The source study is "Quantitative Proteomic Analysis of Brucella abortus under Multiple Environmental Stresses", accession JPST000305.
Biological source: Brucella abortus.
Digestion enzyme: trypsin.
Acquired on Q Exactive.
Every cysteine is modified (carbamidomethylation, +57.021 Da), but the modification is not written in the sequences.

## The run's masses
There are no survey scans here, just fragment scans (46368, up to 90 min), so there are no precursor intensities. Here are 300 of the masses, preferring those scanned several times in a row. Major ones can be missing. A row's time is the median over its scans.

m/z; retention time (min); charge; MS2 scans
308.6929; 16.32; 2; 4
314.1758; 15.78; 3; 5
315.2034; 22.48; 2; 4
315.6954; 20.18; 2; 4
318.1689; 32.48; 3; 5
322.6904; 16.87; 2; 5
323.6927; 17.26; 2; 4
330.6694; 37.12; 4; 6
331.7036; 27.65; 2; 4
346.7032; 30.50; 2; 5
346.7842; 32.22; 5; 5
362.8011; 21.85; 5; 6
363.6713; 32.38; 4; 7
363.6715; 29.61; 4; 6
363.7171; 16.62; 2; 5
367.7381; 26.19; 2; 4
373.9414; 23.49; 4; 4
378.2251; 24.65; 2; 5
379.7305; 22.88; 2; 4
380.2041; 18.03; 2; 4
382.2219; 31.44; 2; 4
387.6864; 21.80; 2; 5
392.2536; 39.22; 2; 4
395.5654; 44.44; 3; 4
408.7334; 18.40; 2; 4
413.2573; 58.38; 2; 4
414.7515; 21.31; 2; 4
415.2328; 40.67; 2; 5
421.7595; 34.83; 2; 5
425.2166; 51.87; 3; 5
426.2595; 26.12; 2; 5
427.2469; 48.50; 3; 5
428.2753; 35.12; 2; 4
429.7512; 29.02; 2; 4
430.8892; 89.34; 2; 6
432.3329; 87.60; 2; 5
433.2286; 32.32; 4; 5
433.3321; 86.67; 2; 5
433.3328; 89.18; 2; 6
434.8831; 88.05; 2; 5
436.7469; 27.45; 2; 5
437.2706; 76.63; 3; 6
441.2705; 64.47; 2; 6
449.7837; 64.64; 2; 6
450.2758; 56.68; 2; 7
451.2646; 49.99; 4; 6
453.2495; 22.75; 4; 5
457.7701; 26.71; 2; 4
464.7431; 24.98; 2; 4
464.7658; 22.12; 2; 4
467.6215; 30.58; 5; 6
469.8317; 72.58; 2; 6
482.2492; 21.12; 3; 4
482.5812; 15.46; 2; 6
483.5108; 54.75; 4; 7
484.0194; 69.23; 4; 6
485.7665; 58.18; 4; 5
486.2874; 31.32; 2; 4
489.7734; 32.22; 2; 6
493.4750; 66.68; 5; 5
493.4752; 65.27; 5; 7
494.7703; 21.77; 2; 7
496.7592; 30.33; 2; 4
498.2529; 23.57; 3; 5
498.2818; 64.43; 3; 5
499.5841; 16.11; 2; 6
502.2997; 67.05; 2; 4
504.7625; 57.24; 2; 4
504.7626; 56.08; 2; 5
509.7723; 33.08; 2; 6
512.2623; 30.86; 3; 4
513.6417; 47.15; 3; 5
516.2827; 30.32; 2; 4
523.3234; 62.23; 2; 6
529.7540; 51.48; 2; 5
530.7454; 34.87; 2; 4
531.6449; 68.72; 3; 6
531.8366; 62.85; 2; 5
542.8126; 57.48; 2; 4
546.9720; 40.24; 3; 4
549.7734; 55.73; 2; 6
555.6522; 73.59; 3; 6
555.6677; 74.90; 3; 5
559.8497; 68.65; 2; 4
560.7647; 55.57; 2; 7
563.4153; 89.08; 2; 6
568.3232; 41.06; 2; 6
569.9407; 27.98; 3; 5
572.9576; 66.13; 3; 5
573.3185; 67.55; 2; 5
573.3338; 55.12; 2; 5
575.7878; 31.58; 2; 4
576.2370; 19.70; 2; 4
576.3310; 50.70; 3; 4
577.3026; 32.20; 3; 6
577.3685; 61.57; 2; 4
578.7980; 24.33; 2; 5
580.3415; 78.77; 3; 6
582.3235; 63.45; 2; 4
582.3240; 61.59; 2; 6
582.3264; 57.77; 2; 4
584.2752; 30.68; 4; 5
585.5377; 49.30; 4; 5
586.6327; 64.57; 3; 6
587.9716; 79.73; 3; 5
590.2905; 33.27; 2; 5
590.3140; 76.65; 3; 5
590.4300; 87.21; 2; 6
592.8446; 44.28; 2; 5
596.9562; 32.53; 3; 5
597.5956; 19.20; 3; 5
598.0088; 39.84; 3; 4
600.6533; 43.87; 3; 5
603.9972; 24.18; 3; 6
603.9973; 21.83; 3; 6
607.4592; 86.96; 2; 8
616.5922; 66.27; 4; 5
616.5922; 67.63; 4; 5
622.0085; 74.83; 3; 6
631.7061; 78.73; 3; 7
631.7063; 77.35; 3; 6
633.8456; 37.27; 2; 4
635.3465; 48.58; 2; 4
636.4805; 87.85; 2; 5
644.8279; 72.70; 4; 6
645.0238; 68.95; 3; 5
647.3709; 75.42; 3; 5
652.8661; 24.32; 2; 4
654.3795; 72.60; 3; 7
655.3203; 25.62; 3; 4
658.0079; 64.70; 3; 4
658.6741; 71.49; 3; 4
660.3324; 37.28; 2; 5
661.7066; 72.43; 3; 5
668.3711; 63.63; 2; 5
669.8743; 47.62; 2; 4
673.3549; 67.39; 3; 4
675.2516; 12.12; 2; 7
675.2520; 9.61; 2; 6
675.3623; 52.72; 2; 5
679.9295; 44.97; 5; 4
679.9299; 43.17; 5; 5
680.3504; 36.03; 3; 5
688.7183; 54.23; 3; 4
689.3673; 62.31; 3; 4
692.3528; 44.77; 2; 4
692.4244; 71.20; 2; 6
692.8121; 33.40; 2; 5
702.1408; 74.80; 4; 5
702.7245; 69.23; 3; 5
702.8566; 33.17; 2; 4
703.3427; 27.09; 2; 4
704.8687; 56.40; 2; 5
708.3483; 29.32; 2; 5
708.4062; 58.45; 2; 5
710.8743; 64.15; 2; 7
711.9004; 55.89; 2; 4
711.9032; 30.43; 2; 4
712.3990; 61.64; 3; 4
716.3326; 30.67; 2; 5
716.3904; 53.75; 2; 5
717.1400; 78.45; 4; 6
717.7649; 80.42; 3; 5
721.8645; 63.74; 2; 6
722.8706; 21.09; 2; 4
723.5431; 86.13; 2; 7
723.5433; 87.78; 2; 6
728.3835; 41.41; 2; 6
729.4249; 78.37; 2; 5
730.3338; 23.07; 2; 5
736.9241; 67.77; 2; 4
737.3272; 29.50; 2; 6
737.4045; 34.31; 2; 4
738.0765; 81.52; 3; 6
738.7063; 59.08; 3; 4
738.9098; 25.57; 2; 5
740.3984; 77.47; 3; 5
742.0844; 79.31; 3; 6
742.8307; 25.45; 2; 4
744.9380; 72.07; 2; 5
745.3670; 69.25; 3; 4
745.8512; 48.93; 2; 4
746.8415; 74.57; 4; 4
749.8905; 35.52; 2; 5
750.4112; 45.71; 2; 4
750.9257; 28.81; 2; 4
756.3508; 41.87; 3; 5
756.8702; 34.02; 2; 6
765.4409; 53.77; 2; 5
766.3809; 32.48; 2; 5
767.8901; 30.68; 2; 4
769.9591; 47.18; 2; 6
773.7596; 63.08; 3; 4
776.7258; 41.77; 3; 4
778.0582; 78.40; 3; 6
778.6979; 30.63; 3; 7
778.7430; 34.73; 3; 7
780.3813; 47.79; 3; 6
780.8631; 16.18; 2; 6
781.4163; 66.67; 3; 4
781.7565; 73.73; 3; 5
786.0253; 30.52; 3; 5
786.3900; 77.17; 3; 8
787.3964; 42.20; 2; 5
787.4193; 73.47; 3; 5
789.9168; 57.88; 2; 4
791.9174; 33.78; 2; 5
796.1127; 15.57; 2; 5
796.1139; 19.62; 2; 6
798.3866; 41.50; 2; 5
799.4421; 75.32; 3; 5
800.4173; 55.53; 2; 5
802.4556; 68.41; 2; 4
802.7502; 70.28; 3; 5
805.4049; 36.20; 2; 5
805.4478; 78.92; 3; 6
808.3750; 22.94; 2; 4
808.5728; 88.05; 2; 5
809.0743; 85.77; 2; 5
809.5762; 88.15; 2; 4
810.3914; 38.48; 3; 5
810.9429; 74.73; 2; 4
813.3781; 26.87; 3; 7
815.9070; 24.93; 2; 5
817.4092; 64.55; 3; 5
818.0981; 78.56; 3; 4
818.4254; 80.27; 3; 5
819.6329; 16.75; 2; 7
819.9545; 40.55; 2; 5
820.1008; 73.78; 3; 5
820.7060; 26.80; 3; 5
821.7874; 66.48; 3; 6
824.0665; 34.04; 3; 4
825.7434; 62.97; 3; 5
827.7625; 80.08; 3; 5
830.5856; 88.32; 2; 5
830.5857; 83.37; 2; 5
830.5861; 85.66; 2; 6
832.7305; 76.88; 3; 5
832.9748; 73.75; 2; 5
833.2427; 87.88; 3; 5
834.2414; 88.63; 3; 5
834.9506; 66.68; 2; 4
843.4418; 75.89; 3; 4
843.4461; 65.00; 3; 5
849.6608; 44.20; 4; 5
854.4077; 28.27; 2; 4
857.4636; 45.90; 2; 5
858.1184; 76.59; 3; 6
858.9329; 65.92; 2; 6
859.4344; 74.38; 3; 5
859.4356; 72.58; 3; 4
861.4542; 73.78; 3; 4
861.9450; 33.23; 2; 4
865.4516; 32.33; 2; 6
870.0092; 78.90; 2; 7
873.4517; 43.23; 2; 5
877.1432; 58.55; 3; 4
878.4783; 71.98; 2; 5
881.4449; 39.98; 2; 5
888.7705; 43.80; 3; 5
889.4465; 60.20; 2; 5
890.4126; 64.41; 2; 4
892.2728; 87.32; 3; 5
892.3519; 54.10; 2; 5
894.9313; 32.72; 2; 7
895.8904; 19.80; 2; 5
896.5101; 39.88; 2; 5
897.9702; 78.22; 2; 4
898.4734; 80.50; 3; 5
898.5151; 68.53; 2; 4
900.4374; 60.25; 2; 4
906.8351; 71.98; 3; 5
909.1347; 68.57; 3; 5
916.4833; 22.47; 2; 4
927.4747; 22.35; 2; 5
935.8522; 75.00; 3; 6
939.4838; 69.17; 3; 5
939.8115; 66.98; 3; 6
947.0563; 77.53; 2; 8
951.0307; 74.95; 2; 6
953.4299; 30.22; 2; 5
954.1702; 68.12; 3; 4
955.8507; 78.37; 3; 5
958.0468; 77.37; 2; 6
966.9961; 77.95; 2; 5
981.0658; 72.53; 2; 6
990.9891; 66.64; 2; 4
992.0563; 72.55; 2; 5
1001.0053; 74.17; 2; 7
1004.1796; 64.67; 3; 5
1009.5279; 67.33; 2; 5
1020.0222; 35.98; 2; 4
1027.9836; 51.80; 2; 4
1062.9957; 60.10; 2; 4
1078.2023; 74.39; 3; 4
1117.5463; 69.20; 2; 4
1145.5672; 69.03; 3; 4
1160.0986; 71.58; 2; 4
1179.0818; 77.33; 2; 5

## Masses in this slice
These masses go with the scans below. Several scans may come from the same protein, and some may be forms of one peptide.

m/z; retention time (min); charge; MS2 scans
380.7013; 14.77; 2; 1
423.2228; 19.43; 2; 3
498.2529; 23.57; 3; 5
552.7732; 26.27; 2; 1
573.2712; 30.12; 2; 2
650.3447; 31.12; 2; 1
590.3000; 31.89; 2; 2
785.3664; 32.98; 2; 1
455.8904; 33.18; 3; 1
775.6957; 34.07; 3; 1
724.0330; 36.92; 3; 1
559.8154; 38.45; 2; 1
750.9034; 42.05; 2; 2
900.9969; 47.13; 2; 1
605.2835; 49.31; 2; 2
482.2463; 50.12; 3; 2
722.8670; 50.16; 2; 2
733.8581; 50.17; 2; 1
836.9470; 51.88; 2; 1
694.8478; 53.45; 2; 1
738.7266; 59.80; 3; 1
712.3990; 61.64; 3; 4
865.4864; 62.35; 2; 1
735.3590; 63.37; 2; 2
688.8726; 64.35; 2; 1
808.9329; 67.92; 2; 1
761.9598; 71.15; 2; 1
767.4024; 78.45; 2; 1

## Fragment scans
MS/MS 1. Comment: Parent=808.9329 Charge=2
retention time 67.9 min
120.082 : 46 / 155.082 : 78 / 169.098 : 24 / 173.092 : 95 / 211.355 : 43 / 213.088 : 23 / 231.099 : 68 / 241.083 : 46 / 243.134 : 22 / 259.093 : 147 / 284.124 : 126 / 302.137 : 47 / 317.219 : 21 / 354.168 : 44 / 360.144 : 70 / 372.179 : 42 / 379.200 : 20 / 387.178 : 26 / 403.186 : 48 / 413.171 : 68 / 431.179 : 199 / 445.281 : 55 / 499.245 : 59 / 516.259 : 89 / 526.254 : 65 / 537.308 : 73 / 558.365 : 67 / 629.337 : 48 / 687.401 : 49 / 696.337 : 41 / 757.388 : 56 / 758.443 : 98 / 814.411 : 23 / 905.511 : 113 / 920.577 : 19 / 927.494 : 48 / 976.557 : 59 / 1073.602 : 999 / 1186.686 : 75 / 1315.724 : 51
Candidate sequences:
1. ATEELPAFAELQGLK [near certain, 99%]
Ion assignments:
- 317.219: y3
- 445.281: y4
- 558.365: y5
- 687.401: y6
- 758.443: y7
- 905.511: y8
- 976.557: y9
- 1073.602: y10
- 537.308: y10²⁺
- 1186.686: y11
- 1315.724: y12
- 173.092: b2
- 302.137: b3
- 431.179: b4
- 155.082: b2-H2O
- 284.124: b3-H2O
- 413.171: b4-H2O
- 526.254: b5-H2O
- 403.186: a4
- 169.098: internal-PA
- 213.088: internal-TE-H2O
- 231.099: internal-TE
- 241.083: internal-EE-H2O
- 243.134: internal-EL
- 259.093: internal-EE
- 354.168: internal-EEL-H2O
- 360.144: internal-TEE
- 372.179: internal-EEL
- 120.082: immonium F

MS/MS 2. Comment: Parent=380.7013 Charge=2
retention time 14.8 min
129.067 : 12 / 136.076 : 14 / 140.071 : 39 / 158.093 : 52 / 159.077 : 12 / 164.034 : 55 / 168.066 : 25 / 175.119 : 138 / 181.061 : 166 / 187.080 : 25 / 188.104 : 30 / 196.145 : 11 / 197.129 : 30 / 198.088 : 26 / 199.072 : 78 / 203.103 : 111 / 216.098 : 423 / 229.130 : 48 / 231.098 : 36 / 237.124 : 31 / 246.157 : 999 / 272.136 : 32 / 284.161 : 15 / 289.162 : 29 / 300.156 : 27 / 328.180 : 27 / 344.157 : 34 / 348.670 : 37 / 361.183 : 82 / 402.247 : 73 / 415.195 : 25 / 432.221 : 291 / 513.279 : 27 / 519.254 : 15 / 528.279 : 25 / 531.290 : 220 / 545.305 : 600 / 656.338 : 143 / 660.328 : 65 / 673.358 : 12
Candidate sequences:
1. SQIADAR [near certain, 99%]
Ion assignments:
- 175.119: y1
- 246.157: y2
- 361.183: y3
- 432.221: y4
- 545.305: y5
- 673.358: y6
- 216.098: b2
- 158.093: y1-NH3
- 229.130: y2-NH3
- 344.157: y3-NH3
- 415.195: y4-NH3
- 528.279: y5-NH3
- 656.338: y6-NH3
- 328.180: y6-H2O²⁺
- 198.088: b2-H2O
- 199.072: b2-NH3
- 188.104: a2
- 300.156: internal-IAD

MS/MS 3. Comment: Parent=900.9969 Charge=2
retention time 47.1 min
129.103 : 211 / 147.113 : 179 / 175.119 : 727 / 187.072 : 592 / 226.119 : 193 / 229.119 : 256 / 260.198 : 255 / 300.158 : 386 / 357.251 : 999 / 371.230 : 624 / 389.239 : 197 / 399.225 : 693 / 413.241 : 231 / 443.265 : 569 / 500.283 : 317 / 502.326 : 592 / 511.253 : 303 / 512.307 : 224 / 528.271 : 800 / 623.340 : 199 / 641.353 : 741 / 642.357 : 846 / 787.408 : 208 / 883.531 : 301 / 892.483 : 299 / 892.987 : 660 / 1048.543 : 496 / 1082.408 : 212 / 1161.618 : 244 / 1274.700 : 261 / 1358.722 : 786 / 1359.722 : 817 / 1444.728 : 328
Candidate sequences:
1. KGEKPTSTLMELEPLK [likely, 80%]
2. none of these [long shot, 20%]
Ion assignments:
- 147.113: y1
- 260.198: y2
- 357.251: y3
- 1358.722: y12
- 443.265: b4
- 641.353: b6
- 1444.728: b13
- 129.103: y1-H2O
- 623.340: b6-H2O
- 892.483: precursor-NH3²⁺
- 1359.722: y12 isotope

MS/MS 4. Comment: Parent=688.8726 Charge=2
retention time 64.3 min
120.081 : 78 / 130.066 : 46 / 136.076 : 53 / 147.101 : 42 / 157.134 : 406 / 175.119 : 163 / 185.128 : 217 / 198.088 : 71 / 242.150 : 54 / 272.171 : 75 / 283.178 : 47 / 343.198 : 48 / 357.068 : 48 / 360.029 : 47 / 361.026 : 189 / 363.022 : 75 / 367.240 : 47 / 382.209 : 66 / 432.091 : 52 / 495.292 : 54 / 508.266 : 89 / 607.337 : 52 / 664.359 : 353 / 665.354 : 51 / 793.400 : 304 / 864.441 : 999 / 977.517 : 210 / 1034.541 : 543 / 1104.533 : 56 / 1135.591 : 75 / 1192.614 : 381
Candidate sequences:
1. ALGTGIAEGVFWR [near certain, 99%]
Ion assignments:
- 175.119: y1
- 508.266: y3
- 607.337: y4
- 664.359: y5
- 793.400: y6
- 864.441: y7
- 977.517: y8
- 1034.541: y9
- 1135.591: y10
- 1192.614: y11
- 185.128: b2
- 242.150: b3
- 343.198: b4
- 382.209: b5-H2O
- 495.292: b6-H2O
- 157.134: a2
- 120.081: immonium F

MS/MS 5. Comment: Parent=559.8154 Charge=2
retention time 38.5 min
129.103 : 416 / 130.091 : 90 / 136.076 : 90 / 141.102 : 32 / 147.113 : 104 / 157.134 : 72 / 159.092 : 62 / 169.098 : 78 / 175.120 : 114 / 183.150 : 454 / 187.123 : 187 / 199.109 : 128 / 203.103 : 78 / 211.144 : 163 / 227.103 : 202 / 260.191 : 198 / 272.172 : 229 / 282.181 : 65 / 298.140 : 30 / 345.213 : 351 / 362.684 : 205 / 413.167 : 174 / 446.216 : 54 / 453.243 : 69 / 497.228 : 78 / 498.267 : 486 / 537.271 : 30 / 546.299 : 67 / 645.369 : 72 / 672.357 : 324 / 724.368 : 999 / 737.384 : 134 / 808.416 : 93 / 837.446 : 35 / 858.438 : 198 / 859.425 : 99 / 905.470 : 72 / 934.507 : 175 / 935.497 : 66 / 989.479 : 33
Candidate sequences:
1. LAPLPEPEPR [near certain, 99%]
Ion assignments:
- 175.120: y1
- 272.172: y2
- 498.267: y4
- 724.368: y6
- 362.684: y6²⁺
- 837.446: y7
- 934.507: y8
- 282.181: b3
- 157.134: a2

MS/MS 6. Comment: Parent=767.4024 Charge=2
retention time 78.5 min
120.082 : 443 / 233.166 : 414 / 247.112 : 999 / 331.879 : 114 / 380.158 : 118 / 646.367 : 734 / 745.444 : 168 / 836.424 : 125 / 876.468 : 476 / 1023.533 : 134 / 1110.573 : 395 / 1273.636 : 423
Candidate sequences:
1. IFYSFMVPIFGGR [near certain, 99%]
Ion assignments:
- 646.367: y6
- 745.444: y7
- 876.468: y8
- 1023.533: y9
- 1110.573: y10
- 1273.636: y11
- 233.166: a2
- 120.082: immonium F

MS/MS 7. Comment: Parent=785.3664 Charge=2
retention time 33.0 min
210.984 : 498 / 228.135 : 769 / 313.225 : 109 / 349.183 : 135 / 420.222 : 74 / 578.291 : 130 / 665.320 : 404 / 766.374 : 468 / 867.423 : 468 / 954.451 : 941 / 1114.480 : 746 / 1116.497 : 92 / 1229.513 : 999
Candidate sequences:
1. GGLLDCSTTSSAASSR [near certain, 99%]
Ion assignments:
- 349.183: y3
- 420.222: y4
- 578.291: y6
- 665.320: y7
- 766.374: y8
- 867.423: y9
- 954.451: y10
- 1114.480: y11
- 1229.513: y12
- 228.135: b3

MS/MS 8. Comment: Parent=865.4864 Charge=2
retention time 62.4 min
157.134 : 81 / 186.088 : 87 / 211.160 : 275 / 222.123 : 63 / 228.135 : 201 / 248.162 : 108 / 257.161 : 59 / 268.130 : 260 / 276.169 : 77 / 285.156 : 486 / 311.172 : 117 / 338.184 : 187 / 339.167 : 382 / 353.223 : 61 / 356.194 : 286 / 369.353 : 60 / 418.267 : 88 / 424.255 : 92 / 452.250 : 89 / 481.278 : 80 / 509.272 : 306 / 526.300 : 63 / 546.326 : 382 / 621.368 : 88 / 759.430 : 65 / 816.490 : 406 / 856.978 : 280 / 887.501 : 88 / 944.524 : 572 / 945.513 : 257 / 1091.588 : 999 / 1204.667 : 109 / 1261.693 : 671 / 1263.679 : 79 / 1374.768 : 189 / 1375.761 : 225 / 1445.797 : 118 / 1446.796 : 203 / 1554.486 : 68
Candidate sequences:
1. QGVALGIFGAGNVGAAVTK [near certain, 99%]
Ion assignments:
- 248.162: y2
- 418.267: y4
- 546.326: y6
- 759.430: y8
- 887.501: y10
- 944.524: y11
- 1091.588: y12
- 1204.667: y13
- 1261.693: y14
- 1374.768: y15
- 186.088: b2
- 285.156: b3
- 356.194: b4
- 526.300: b6
- 268.130: b3-NH3
- 338.184: b4-H2O
- 339.167: b4-NH3
- 452.250: b5-NH3
- 509.272: b6-NH3
- 621.368: b7-H2O
- 257.161: a3
- 856.978: precursor-NH3²⁺
- 228.135: internal-GVA
- 1375.761: y15 isotope

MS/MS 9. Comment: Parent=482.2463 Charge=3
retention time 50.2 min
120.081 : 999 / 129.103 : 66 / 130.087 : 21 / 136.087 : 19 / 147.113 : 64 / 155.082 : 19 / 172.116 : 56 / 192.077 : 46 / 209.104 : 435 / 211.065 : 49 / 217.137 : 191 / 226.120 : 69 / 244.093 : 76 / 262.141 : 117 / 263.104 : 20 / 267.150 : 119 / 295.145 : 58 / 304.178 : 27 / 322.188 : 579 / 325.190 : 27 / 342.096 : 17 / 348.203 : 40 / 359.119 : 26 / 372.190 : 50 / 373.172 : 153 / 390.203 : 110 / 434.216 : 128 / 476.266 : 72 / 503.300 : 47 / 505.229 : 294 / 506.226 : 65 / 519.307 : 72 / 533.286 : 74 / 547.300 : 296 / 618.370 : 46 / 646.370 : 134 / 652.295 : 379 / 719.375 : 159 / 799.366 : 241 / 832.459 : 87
Candidate sequences:
1. AHIPGAVFFDQDK [near certain, 99%]
Ion assignments:
- 147.113: y1
- 262.141: y2
- 390.203: y3
- 505.229: y4
- 652.295: y5
- 799.366: y6
- 209.104: b2
- 322.188: b3
- 476.266: b5
- 547.300: b6
- 646.370: b7
- 129.103: y1-H2O
- 130.087: y1-NH3
- 372.190: y3-H2O
- 373.172: y3-NH3
- 304.178: b3-H2O
- 519.307: a6
- 618.370: a7
- 155.082: internal-PG
- 226.120: internal-PGA
- 244.093: internal-DQ
- 263.104: internal-FD
- 267.150: internal-FF-CO
- 295.145: internal-FF
- 325.190: internal-PGAV
- 348.203: internal-HIP
- 359.119: internal-DQD
- 120.081: immonium F

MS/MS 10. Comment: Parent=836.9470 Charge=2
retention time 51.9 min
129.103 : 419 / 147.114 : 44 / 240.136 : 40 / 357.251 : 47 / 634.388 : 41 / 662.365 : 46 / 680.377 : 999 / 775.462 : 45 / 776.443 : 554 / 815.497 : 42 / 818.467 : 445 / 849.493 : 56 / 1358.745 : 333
Candidate sequences:
1. GEKPTSTLMELEPLK [toss-up, 60%]
2. none of these [toss-up, 40%]
Ion assignments:
- 147.114: y1
- 357.251: y3
- 1358.745: y12
- 129.103: y1-H2O

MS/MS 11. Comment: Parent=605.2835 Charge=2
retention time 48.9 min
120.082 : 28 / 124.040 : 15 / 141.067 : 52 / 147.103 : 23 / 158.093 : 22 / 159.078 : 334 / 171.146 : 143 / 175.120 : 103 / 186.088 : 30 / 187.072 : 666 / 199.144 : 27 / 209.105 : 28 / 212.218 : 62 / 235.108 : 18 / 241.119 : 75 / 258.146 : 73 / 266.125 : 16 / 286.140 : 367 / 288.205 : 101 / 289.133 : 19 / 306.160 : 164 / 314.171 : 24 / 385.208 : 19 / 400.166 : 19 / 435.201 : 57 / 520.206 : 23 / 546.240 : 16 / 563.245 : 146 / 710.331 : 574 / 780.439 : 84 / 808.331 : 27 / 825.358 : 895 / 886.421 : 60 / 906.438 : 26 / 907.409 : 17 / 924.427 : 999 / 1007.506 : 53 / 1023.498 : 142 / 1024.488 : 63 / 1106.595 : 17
Candidate sequences:
1. DAVVDFQEMR [near certain, 99%]
Ion assignments:
- 175.120: y1
- 306.160: y2
- 435.201: y3
- 710.331: y5
- 825.358: y6
- 924.427: y7
- 1023.498: y8
- 187.072: b2
- 286.140: b3
- 385.208: b4
- 158.093: y1-NH3
- 289.133: y2-NH3
- 546.240: y4-NH3
- 808.331: y6-NH3
- 907.409: y7-NH3
- 159.078: a2
- 258.146: a3
- 199.144: internal-VV
- 314.171: internal-VVD
- 520.206: internal-DFQE
- 120.082: immonium F

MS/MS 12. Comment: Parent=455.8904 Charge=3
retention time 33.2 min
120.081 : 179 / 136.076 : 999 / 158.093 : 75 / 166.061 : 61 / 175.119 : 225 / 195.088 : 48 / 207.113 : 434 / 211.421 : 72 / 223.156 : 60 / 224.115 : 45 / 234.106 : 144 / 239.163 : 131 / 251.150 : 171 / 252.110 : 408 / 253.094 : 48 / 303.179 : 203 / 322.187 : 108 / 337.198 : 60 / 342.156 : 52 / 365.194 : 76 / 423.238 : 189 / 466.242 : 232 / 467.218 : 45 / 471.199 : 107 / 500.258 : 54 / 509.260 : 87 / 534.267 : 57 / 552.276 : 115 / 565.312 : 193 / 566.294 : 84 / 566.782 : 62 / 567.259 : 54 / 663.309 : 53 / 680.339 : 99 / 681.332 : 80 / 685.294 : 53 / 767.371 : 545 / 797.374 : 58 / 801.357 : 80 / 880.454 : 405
Candidate sequences:
1. AYGGHLSDVYGAR [near certain, 99%]
Ion assignments:
- 175.119: y1
- 303.179: y3
- 466.242: y4
- 565.312: y5
- 680.339: y6
- 767.371: y7
- 880.454: y8
- 509.260: y9²⁺
- 801.357: b8
- 158.093: y1-NH3
- 663.309: y6-NH3
- 500.258: y9-H2O²⁺
- 207.113: a2
- 195.088: internal-GH
- 223.156: internal-HL-CO
- 251.150: internal-HL
- 252.110: internal-GGH
- 365.194: internal-GGHL
- 136.076: immonium Y
Probably mixed in: FAHDVDEETFR (3+, m/z 455.87): y2 322.187, y3 423.238, b4 471.199, y4 552.276, b6 685.294

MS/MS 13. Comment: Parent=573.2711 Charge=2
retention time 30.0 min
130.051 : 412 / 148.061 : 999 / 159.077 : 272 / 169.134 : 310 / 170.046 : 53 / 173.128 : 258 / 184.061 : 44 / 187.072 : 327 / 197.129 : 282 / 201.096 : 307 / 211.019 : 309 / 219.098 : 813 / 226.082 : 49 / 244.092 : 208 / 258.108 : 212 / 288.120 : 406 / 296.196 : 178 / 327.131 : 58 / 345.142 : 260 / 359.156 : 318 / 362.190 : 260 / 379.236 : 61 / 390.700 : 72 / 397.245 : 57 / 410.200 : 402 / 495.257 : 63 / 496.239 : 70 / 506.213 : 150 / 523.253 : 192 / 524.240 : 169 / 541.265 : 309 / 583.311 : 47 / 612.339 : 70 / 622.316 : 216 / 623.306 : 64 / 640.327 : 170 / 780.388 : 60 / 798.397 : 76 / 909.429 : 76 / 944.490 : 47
Candidate sequences:
1. QDTPVVTGEAE [near certain, 99%]
Ion assignments:
- 148.061: y1
- 219.098: y2
- 506.213: y5
- 244.092: b2
- 345.142: b3
- 541.265: b5
- 640.327: b6
- 798.397: b8
- 130.051: y1-H2O
- 226.082: b2-H2O
- 327.131: b3-H2O
- 523.253: b5-H2O
- 524.240: b5-NH3
- 622.316: b6-H2O
- 623.306: b6-NH3
- 780.388: b8-H2O
- 909.429: b9-H2O
- 612.339: a6
- 159.077: internal-TG
- 169.134: internal-PV-CO
- 187.072: internal-GE
- 197.129: internal-PV
- 258.108: internal-GEA
- 288.120: internal-TGE
- 296.196: internal-PVV
- 359.156: internal-TGEA
- 397.245: internal-TPVV
- 583.311: internal-PVVTGE

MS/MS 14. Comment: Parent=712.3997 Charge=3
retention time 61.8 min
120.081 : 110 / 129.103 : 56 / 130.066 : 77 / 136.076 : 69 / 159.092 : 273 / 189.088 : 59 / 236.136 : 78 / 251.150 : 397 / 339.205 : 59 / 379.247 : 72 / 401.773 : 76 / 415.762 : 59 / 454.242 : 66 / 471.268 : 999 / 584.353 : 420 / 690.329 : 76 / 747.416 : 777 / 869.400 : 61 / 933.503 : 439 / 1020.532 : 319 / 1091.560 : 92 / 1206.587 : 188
Candidate sequences:
1. LHKPGLAIVDASWYLPAAGR [near certain, 99%]
Ion assignments:
- 471.268: y5
- 236.136: y5²⁺
- 584.353: y6
- 747.416: y7
- 933.503: y8
- 1020.532: y9
- 1091.560: y10
- 1206.587: y11
- 251.150: b2
- 379.247: b3
- 415.762: b8²⁺
- 454.242: y5-NH3
- 339.205: internal-PGLA
- 136.076: immonium Y
- 159.092: immonium W

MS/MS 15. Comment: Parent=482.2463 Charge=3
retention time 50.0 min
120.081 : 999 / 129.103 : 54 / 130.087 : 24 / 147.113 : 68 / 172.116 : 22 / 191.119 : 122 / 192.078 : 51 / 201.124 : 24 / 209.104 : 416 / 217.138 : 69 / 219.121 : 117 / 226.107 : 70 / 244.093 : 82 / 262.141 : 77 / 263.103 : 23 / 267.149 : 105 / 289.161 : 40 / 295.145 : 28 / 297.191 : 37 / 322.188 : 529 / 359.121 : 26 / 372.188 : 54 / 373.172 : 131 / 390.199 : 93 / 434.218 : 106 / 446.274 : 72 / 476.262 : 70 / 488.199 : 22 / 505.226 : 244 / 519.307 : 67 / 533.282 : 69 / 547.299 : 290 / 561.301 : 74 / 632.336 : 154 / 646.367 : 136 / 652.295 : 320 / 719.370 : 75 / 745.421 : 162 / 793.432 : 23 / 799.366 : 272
The same precursor as scan 9 and at about the same time. Shared peaks include scan 9's b6, b7, y1, y2, y3, y4, y5 and y6.
Candidate sequences:
1. AHIPGAVFFDQDK [near certain, 99%]
Ion assignments:
- 147.113: y1
- 262.141: y2
- 390.199: y3
- 505.226: y4
- 652.295: y5
- 799.366: y6
- 209.104: b2
- 322.188: b3
- 476.262: b5
- 547.299: b6
- 646.367: b7
- 793.432: b8
- 129.103: y1-H2O
- 130.087: y1-NH3
- 372.188: y3-H2O
- 373.172: y3-NH3
- 488.199: y4-NH3
- 519.307: a6
- 244.093: internal-DQ
- 263.103: internal-FD
- 267.149: internal-FF-CO
- 295.145: internal-FF
- 359.121: internal-DQD
- 120.081: immonium F
Probably mixed in: AFLADALSR (2+, m/z 482.27): y4 446.274, y5 561.301, y6 632.336, y7 745.421

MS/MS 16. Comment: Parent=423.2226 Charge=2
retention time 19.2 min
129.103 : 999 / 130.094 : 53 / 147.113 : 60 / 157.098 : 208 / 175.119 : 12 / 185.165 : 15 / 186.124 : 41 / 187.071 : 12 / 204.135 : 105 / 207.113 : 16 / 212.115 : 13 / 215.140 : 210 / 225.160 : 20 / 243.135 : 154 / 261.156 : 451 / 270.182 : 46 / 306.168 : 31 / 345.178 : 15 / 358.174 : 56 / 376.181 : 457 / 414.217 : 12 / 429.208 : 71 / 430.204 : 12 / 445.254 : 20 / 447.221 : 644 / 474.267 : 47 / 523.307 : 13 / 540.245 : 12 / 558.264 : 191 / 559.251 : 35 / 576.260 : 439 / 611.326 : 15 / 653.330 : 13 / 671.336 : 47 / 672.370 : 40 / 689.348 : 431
Candidate sequences: no peptide assigned

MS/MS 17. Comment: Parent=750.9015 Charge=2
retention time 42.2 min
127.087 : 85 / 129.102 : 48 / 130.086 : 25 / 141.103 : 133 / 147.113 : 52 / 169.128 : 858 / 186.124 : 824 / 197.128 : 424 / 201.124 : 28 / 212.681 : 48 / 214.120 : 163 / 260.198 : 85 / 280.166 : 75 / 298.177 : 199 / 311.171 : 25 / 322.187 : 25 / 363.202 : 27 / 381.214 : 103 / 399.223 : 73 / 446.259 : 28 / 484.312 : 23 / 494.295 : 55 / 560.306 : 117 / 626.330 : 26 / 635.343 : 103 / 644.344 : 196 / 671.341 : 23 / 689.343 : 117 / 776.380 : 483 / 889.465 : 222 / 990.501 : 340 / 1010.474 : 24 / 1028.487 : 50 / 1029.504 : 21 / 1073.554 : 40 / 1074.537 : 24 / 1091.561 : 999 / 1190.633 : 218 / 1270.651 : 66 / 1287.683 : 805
Candidate sequences:
1. NVPVTTLSENGELK [near certain, 99%]
Ion assignments:
- 147.113: y1
- 260.198: y2
- 446.259: y4
- 560.306: y5
- 689.343: y6
- 776.380: y7
- 889.465: y8
- 1091.561: y10
- 1190.633: y11
- 1287.683: y12
- 644.344: y12²⁺
- 214.120: b2
- 311.171: b3
- 129.102: y1-H2O
- 130.086: y1-NH3
- 671.341: y6-H2O
- 1073.554: y10-H2O
- 1074.537: y10-NH3
- 1270.651: y12-NH3
- 635.343: y12-H2O²⁺
- 186.124: a2
- 197.128: internal-VP
- 201.124: internal-VT
- 280.166: internal-PVT-H2O
- 298.177: internal-PVT
- 399.223: internal-PVTT

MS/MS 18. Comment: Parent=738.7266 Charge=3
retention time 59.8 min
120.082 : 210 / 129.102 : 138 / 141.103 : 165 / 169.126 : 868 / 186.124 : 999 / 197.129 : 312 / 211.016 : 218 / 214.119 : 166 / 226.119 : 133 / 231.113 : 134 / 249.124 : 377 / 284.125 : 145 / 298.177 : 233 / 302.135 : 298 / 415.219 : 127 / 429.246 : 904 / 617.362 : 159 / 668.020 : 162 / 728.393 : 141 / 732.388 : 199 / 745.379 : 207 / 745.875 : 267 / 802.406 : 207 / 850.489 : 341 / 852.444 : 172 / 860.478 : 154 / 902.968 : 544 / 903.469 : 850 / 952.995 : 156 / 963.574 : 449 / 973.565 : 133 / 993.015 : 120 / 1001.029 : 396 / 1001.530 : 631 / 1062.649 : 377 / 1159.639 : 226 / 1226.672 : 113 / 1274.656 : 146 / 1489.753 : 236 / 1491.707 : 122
Compared with scan 17, this peptide measures about 713.37 Da heavier. Recurring here: scan 17's b2. Shifted by that mass, divided by the ion's charge: that scan's y1 to 860.478 (y7 here), y2 to 973.565 (y8 here), y4 to 1159.639 (y10 here), y7 to 1489.753 (y13 here), y12²⁺ to 1001.029 (y18²⁺ here).
Candidate sequences:
1. NVPVTTLSENGELKDLESLR [very likely, 90%]
Ion assignments:
- 617.362: y5
- 732.388: y6
- 860.478: y7
- 973.565: y8
- 1159.639: y10
- 1489.753: y13
- 745.379: y13²⁺
- 852.444: y15²⁺
- 902.968: y16²⁺
- 1001.029: y18²⁺
- 214.119: b2
- 186.124: a2
- 298.177: internal-PVT
- 745.875: y13²⁺ isotope
- 903.469: y16²⁺ isotope
- 1001.530: y18²⁺ isotope

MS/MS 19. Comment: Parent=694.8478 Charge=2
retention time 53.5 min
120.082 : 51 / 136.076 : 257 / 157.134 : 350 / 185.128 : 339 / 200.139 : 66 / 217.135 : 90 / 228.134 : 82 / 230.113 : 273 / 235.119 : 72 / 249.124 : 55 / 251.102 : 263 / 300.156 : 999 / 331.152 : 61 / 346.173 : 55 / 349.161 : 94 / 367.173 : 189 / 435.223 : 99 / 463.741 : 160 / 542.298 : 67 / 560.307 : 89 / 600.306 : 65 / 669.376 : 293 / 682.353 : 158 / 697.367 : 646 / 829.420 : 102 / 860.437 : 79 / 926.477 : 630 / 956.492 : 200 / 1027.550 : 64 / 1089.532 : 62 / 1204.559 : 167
Candidate sequences: no peptide assigned

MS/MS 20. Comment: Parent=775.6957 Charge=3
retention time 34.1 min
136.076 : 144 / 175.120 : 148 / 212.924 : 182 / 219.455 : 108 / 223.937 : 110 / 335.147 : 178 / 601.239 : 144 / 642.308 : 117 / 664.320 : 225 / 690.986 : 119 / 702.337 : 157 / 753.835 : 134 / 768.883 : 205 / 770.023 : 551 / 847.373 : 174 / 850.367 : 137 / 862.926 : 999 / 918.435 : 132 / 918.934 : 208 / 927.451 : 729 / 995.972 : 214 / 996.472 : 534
Candidate sequences:
1. GYNHESTPRPPELPGTQECR [very likely, 90%]
Ion assignments:
- 175.120: y1
- 335.147: y2
- 847.373: y7
- 642.308: y11²⁺
- 768.883: y13²⁺
- 862.926: y15²⁺
- 927.451: y16²⁺
- 664.320: y17³⁺
- 702.337: y18³⁺
- 601.239: b5
- 995.972: b18²⁺
- 918.435: y16-H2O²⁺
- 918.934: y16-NH3²⁺
- 770.023: precursor-NH3³⁺
- 136.076: immonium Y

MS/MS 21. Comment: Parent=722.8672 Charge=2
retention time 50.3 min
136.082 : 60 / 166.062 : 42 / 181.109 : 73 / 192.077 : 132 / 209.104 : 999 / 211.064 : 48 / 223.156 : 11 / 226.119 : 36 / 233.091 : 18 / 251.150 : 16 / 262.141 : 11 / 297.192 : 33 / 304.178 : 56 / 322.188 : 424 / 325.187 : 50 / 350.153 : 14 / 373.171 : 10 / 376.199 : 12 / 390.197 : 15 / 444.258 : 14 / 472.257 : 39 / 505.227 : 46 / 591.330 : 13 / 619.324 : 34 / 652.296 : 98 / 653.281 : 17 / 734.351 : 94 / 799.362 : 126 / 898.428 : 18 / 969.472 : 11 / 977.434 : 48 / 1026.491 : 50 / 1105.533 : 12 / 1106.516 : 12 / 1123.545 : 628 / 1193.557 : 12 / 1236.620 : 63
The same neutral mass as scan 9, at another charge and at about the same time. Shared peaks include scan 9's b2, b3, y2, y3, y4, y5 and y6.
Candidate sequences:
1. AHIPGAVFFDQDK [near certain, 99%]
Ion assignments:
- 262.141: y2
- 390.197: y3
- 505.227: y4
- 652.296: y5
- 799.362: y6
- 898.428: y7
- 969.472: y8
- 1026.491: y9
- 1123.545: y10
- 1236.620: y11
- 209.104: b2
- 322.188: b3
- 373.171: y3-NH3
- 1105.533: y10-H2O
- 1106.516: y10-NH3
- 304.178: b3-H2O
- 181.109: a2
- 223.156: internal-HI-CO
- 226.119: internal-PGA
- 251.150: internal-HI
- 325.187: internal-PGAV
- 472.257: internal-PGAVF
- 619.324: internal-PGAVFF

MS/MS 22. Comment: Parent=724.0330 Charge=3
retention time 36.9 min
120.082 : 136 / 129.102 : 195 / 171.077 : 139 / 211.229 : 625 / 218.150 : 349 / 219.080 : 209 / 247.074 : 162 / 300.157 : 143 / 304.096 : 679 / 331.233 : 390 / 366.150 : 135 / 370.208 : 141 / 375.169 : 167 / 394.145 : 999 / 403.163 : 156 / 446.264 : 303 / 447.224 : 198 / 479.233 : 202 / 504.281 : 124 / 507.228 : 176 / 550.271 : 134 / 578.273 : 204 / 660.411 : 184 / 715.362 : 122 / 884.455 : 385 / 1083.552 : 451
Candidate sequences:
1. DMGVVNTPSGKPTMHLTGGAAK isolated at M+1 [likely, 65%]
2. DMGVVN(+0.98)TPSGKPTMHLTGGAAK [long shot, 25%]
Deamidation and a 13C precursor both add about 1 Da.
Ion assignments (best match):
- 218.150: y2
- 504.281: y6
- 1083.552: y11
- 247.074: b2
- 304.096: b3
- 403.163: b4
- 129.102: y1-H2O
- 219.080: a2
- 375.169: a4
- 370.208: internal-GVVN

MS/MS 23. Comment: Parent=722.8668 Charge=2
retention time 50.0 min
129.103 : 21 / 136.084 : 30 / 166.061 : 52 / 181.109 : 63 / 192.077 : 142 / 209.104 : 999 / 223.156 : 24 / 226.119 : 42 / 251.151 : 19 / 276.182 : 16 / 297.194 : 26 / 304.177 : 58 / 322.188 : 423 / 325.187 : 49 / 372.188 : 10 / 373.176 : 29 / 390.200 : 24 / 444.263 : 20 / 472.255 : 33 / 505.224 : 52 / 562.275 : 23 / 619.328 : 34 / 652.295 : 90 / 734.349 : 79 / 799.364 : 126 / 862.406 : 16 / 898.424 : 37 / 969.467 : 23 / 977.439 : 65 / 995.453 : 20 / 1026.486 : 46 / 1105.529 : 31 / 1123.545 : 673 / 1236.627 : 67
The same precursor as scan 21 and at about the same time. Shared peaks include scan 21's y4, y5, y6, y7, y8, y9, y10 and y11.
Candidate sequences:
1. AHIPGAVFFDQDK [near certain, 99%]
Ion assignments:
- 390.200: y3
- 505.224: y4
- 652.295: y5
- 799.364: y6
- 898.424: y7
- 969.467: y8
- 1026.486: y9
- 1123.545: y10
- 562.275: y10²⁺
- 1236.627: y11
- 209.104: b2
- 322.188: b3
- 129.103: y1-H2O
- 372.188: y3-H2O
- 373.176: y3-NH3
- 1105.529: y10-H2O
- 304.177: b3-H2O
- 181.109: a2
- 223.156: internal-HI-CO
- 226.119: internal-PGA
- 251.151: internal-HI
- 325.187: internal-PGAV
- 472.255: internal-PGAVF
- 619.328: internal-PGAVFF

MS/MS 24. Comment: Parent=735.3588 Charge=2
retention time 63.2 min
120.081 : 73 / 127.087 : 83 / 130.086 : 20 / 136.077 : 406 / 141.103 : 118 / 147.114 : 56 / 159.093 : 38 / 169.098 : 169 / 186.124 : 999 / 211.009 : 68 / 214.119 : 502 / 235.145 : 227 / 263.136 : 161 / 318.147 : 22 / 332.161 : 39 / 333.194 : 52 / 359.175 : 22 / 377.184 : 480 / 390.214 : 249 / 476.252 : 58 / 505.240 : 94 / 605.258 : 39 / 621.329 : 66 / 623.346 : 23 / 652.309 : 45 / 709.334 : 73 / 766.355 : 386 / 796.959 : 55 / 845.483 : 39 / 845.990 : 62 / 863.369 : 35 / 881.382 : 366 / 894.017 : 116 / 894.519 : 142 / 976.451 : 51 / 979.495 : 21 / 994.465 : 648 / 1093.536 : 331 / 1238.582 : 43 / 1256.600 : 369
Candidate sequences:
1. NVYVLDGGFDGWK [near certain, 99%]
Ion assignments:
- 147.114: y1
- 333.194: y2
- 390.214: y3
- 505.240: y4
- 652.309: y5
- 709.334: y6
- 766.355: y7
- 881.382: y8
- 994.465: y9
- 1093.536: y10
- 1256.600: y11
- 214.119: b2
- 377.184: b3
- 476.252: b4
- 130.086: y1-NH3
- 863.369: y8-H2O
- 976.451: y9-H2O
- 1238.582: y11-H2O
- 359.175: b3-H2O
- 186.124: a2
- 120.081: immonium F
- 136.077: immonium Y
- 159.093: immonium W

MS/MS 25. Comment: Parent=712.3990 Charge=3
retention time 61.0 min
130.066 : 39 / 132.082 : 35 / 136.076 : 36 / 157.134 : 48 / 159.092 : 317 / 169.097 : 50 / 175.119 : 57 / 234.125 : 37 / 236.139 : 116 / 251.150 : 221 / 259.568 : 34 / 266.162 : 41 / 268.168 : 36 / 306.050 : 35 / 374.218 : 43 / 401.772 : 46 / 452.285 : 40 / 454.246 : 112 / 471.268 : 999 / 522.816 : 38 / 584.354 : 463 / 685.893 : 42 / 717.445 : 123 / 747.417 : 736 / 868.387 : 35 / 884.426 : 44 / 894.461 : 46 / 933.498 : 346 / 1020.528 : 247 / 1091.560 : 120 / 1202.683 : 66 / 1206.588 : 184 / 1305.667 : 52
The same precursor as scan 14. Shared peaks include that scan's y5, y5²⁺, y6, y7, y8, y9, y10 and y11.
Candidate sequences:
1. LHKPGLAIVDASWYLPAAGR [near certain, 99%]
Ion assignments:
- 175.119: y1
- 374.218: y4
- 471.268: y5
- 236.139: y5²⁺
- 584.354: y6
- 747.417: y7
- 933.498: y8
- 1020.528: y9
- 1091.560: y10
- 1206.588: y11
- 1305.667: y12
- 251.150: b2
- 717.445: b7
- 522.816: b10²⁺
- 1202.683: b12
- 454.246: y5-NH3
- 685.893: b13-H2O²⁺
- 169.097: internal-PA
- 266.162: internal-HK
- 268.168: internal-PGL
- 452.285: internal-PGLAI
- 136.076: immonium Y
- 159.092: immonium W

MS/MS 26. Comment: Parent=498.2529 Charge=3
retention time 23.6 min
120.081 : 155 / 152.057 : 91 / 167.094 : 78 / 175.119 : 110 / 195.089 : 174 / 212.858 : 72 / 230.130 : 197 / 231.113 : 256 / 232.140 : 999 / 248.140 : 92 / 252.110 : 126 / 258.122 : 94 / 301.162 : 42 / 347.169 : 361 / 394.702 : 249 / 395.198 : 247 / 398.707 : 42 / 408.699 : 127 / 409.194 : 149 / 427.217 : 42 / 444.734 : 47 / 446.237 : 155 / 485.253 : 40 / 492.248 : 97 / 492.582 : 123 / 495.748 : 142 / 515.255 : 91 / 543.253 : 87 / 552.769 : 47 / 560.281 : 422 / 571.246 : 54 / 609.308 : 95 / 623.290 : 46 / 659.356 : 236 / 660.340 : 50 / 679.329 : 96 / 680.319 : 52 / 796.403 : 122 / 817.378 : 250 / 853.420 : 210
Candidate sequences: unassigned

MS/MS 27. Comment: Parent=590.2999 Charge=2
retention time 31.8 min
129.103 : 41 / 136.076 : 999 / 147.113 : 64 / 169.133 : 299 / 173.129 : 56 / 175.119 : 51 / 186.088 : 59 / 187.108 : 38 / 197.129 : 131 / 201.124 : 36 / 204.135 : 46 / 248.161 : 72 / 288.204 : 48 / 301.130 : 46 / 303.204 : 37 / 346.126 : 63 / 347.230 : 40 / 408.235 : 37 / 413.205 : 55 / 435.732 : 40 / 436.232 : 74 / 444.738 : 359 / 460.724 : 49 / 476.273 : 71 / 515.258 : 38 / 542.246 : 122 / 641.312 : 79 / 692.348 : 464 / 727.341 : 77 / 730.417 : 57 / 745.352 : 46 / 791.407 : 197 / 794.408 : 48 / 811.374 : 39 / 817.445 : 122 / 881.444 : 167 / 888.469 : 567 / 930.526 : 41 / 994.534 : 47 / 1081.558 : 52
Candidate sequences:
1. AGYPVTDEVTK [near certain, 99%]
Ion assignments:
- 147.113: y1
- 248.161: y2
- 347.230: y3
- 476.273: y4
- 692.348: y6
- 888.469: y8
- 444.738: y8²⁺
- 129.103: y1-H2O
- 435.732: y8-H2O²⁺
- 169.133: internal-PV-CO
- 173.129: internal-VT-CO
- 197.129: internal-PV
- 201.124: internal-VT
- 346.126: internal-TDE
- 413.205: internal-PVTD
- 542.246: internal-PVTDE
- 641.312: internal-PVTDEV
- 136.076: immonium Y
Probably mixed in: VSISSTM(+15.99)GVGVK (2+, m/z 590.82): b2 187.108, y3 303.204, y8 794.408, y9 881.444, y11 1081.558

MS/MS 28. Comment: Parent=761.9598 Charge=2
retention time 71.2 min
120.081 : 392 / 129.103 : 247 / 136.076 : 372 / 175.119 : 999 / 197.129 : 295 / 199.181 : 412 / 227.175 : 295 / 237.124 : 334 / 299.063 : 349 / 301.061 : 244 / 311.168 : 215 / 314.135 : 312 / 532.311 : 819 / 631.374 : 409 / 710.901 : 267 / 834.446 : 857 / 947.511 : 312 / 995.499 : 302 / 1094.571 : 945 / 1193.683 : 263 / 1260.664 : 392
Candidate sequences: unknown

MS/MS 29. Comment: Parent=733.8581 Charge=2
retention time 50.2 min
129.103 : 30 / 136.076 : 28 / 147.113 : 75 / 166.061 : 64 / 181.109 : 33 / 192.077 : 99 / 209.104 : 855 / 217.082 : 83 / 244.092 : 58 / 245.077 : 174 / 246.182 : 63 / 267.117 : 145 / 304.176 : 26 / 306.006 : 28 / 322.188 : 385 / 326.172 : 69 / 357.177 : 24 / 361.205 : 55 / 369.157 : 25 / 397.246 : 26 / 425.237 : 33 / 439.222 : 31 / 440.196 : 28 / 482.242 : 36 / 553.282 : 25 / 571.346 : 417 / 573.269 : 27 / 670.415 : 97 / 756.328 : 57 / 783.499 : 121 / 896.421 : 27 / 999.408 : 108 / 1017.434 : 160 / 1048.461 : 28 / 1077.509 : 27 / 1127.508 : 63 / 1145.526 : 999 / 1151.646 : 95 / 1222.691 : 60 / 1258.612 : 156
Candidate sequences:
1. AHIPGAVFFDQDK with a sodium ion in place of a proton (+21.982 Da); the site is not settled [toss-up, 40%]
2. none of these [toss-up, 60%]
Ion assignments:
- 147.113: y1
- 1145.526: y10
- 573.269: y10²⁺
- 1258.612: y11
- 209.104: b2
- 322.188: b3
- 1077.509: b10
- 129.103: y1-H2O
- 1127.508: y10-H2O
- 304.176: b3-H2O
- 181.109: a2
- 244.092: internal-QD

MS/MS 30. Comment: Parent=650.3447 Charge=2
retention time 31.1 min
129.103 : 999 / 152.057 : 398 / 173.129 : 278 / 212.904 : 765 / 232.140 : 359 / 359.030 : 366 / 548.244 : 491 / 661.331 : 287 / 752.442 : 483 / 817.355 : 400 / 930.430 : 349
Candidate sequences:
1. RFEDLPPAAQR [toss-up, 60%]
2. none of these [toss-up, 40%]
Ion assignments:
- 752.442: y7
- 548.244: b4
- 661.331: b5

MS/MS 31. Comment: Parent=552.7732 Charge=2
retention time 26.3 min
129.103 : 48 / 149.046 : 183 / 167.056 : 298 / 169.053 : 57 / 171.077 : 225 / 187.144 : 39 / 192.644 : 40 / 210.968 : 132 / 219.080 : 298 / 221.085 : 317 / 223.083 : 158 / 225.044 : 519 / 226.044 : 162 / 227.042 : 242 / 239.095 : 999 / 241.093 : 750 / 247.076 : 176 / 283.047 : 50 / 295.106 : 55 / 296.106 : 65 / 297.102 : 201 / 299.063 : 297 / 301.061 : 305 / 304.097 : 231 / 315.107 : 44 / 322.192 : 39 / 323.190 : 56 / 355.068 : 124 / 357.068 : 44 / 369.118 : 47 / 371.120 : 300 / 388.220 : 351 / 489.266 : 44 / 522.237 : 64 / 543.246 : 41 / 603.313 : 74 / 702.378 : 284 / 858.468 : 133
Candidate sequences:
1. DMGVVNTPSGK [near certain, 99%]
Ion assignments:
- 388.220: y4
- 489.266: y5
- 603.313: y6
- 702.378: y7
- 858.468: y9
- 247.076: b2
- 304.097: b3
- 129.103: y1-H2O
- 219.080: a2

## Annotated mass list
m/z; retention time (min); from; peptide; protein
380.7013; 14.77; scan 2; SQIADAR; 3-mercaptopyruvate sulfurtransferase (Q57D76)
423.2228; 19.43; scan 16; unknown; -
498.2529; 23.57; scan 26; unknown; -
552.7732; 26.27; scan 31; DMGVVNTPSGK; acpS
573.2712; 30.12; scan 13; QDTPVVTGEAE; 3-mercaptopyruvate sulfurtransferase (Q57D76)
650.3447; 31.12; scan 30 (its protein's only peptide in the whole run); RFEDLPPAAQR (uncertain); DUF1674 domain-containing protein (Q57B75), if the peptide is right (rests on one peptide)
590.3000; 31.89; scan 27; AGYPVTDEVTK; 3-mercaptopyruvate sulfurtransferase (Q57D76)
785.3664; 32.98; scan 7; GGLLDCSTTSSAASSR; Nitrite extrusion protein (Q577B5)
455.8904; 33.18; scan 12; AYGGHLSDVYGAR; Nitrite extrusion protein (Q577B5)
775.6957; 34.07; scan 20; GYNHESTPRPPELPGTQECR; Nitrite extrusion protein (Q577B5)
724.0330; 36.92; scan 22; DMGVVNTPSGKPTMHLTGGAAK isolated at M+1 (uncertain); acpS
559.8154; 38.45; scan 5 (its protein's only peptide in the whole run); LAPLPEPEPR; Hypothetical transporter (Q57BU7) (rests on one peptide)
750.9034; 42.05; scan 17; NVPVTTLSENGELK; 3-mercaptopyruvate sulfurtransferase (Q57D76)
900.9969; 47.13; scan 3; KGEKPTSTLMELEPLK (uncertain); Nitrite extrusion protein (Q577B5), if the peptide is right
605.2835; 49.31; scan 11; DAVVDFQEMR; 3-mercaptopyruvate sulfurtransferase (Q57D76)
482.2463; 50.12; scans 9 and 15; AHIPGAVFFDQDK; 3-mercaptopyruvate sulfurtransferase (Q57D76)
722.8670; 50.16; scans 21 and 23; AHIPGAVFFDQDK; 3-mercaptopyruvate sulfurtransferase (Q57D76)
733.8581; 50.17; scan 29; AHIPGAVFFDQDK, carrying a sodium ion in place of a proton (+21.982 Da) at an undetermined site (only a guess); 3-mercaptopyruvate sulfurtransferase (Q57D76), if the peptide is right
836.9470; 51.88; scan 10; GEKPTSTLMELEPLK (uncertain); Nitrite extrusion protein (Q577B5), if the peptide is right
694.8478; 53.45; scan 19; unknown; -
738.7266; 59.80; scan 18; NVPVTTLSENGELKDLESLR; 3-mercaptopyruvate sulfurtransferase (Q57D76)
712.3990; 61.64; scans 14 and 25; LHKPGLAIVDASWYLPAAGR; 3-mercaptopyruvate sulfurtransferase (Q57D76)
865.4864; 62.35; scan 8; QGVALGIFGAGNVGAAVTK; Nitrite extrusion protein (Q577B5)
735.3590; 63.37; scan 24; NVYVLDGGFDGWK; 3-mercaptopyruvate sulfurtransferase (Q57D76)
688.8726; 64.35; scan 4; ALGTGIAEGVFWR; acpS
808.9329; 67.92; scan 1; ATEELPAFAELQGLK; Nitrite extrusion protein (Q577B5)
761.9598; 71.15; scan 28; unknown; -
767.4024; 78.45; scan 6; IFYSFMVPIFGGR; Nitrite extrusion protein (Q577B5)

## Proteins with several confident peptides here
- Scans 1, 6, 7, 8, 12 and 20: 6 peptides of Nitrite extrusion protein (BruAb2_0881, Q577B5). These scans cover residues 118-136, 253-265, 404-418, 506-518, 878-893 and 904-923 of its 934 residues. Scans 3 and 10 may belong here too.
- Scans 2, 9, 11, 13, 14, 15, 17, 18, 21, 23, 24, 25 and 27: 9 peptides of 3-mercaptopyruvate sulfurtransferase (BruAb1_1060, Q57D76). These scans cover residues 18-37, 46-58, 116-128, 130-140, 153-162, 170-176, 202-221 and 274-284 of its 284 residues. Scan 29 may belong here too.
- Scans 4, 22 and 31: 3 peptides of Holo-[acyl-carrier-protein] synthase (acpS, Q57E83). These scans cover residues 62-96 of its 134 residues.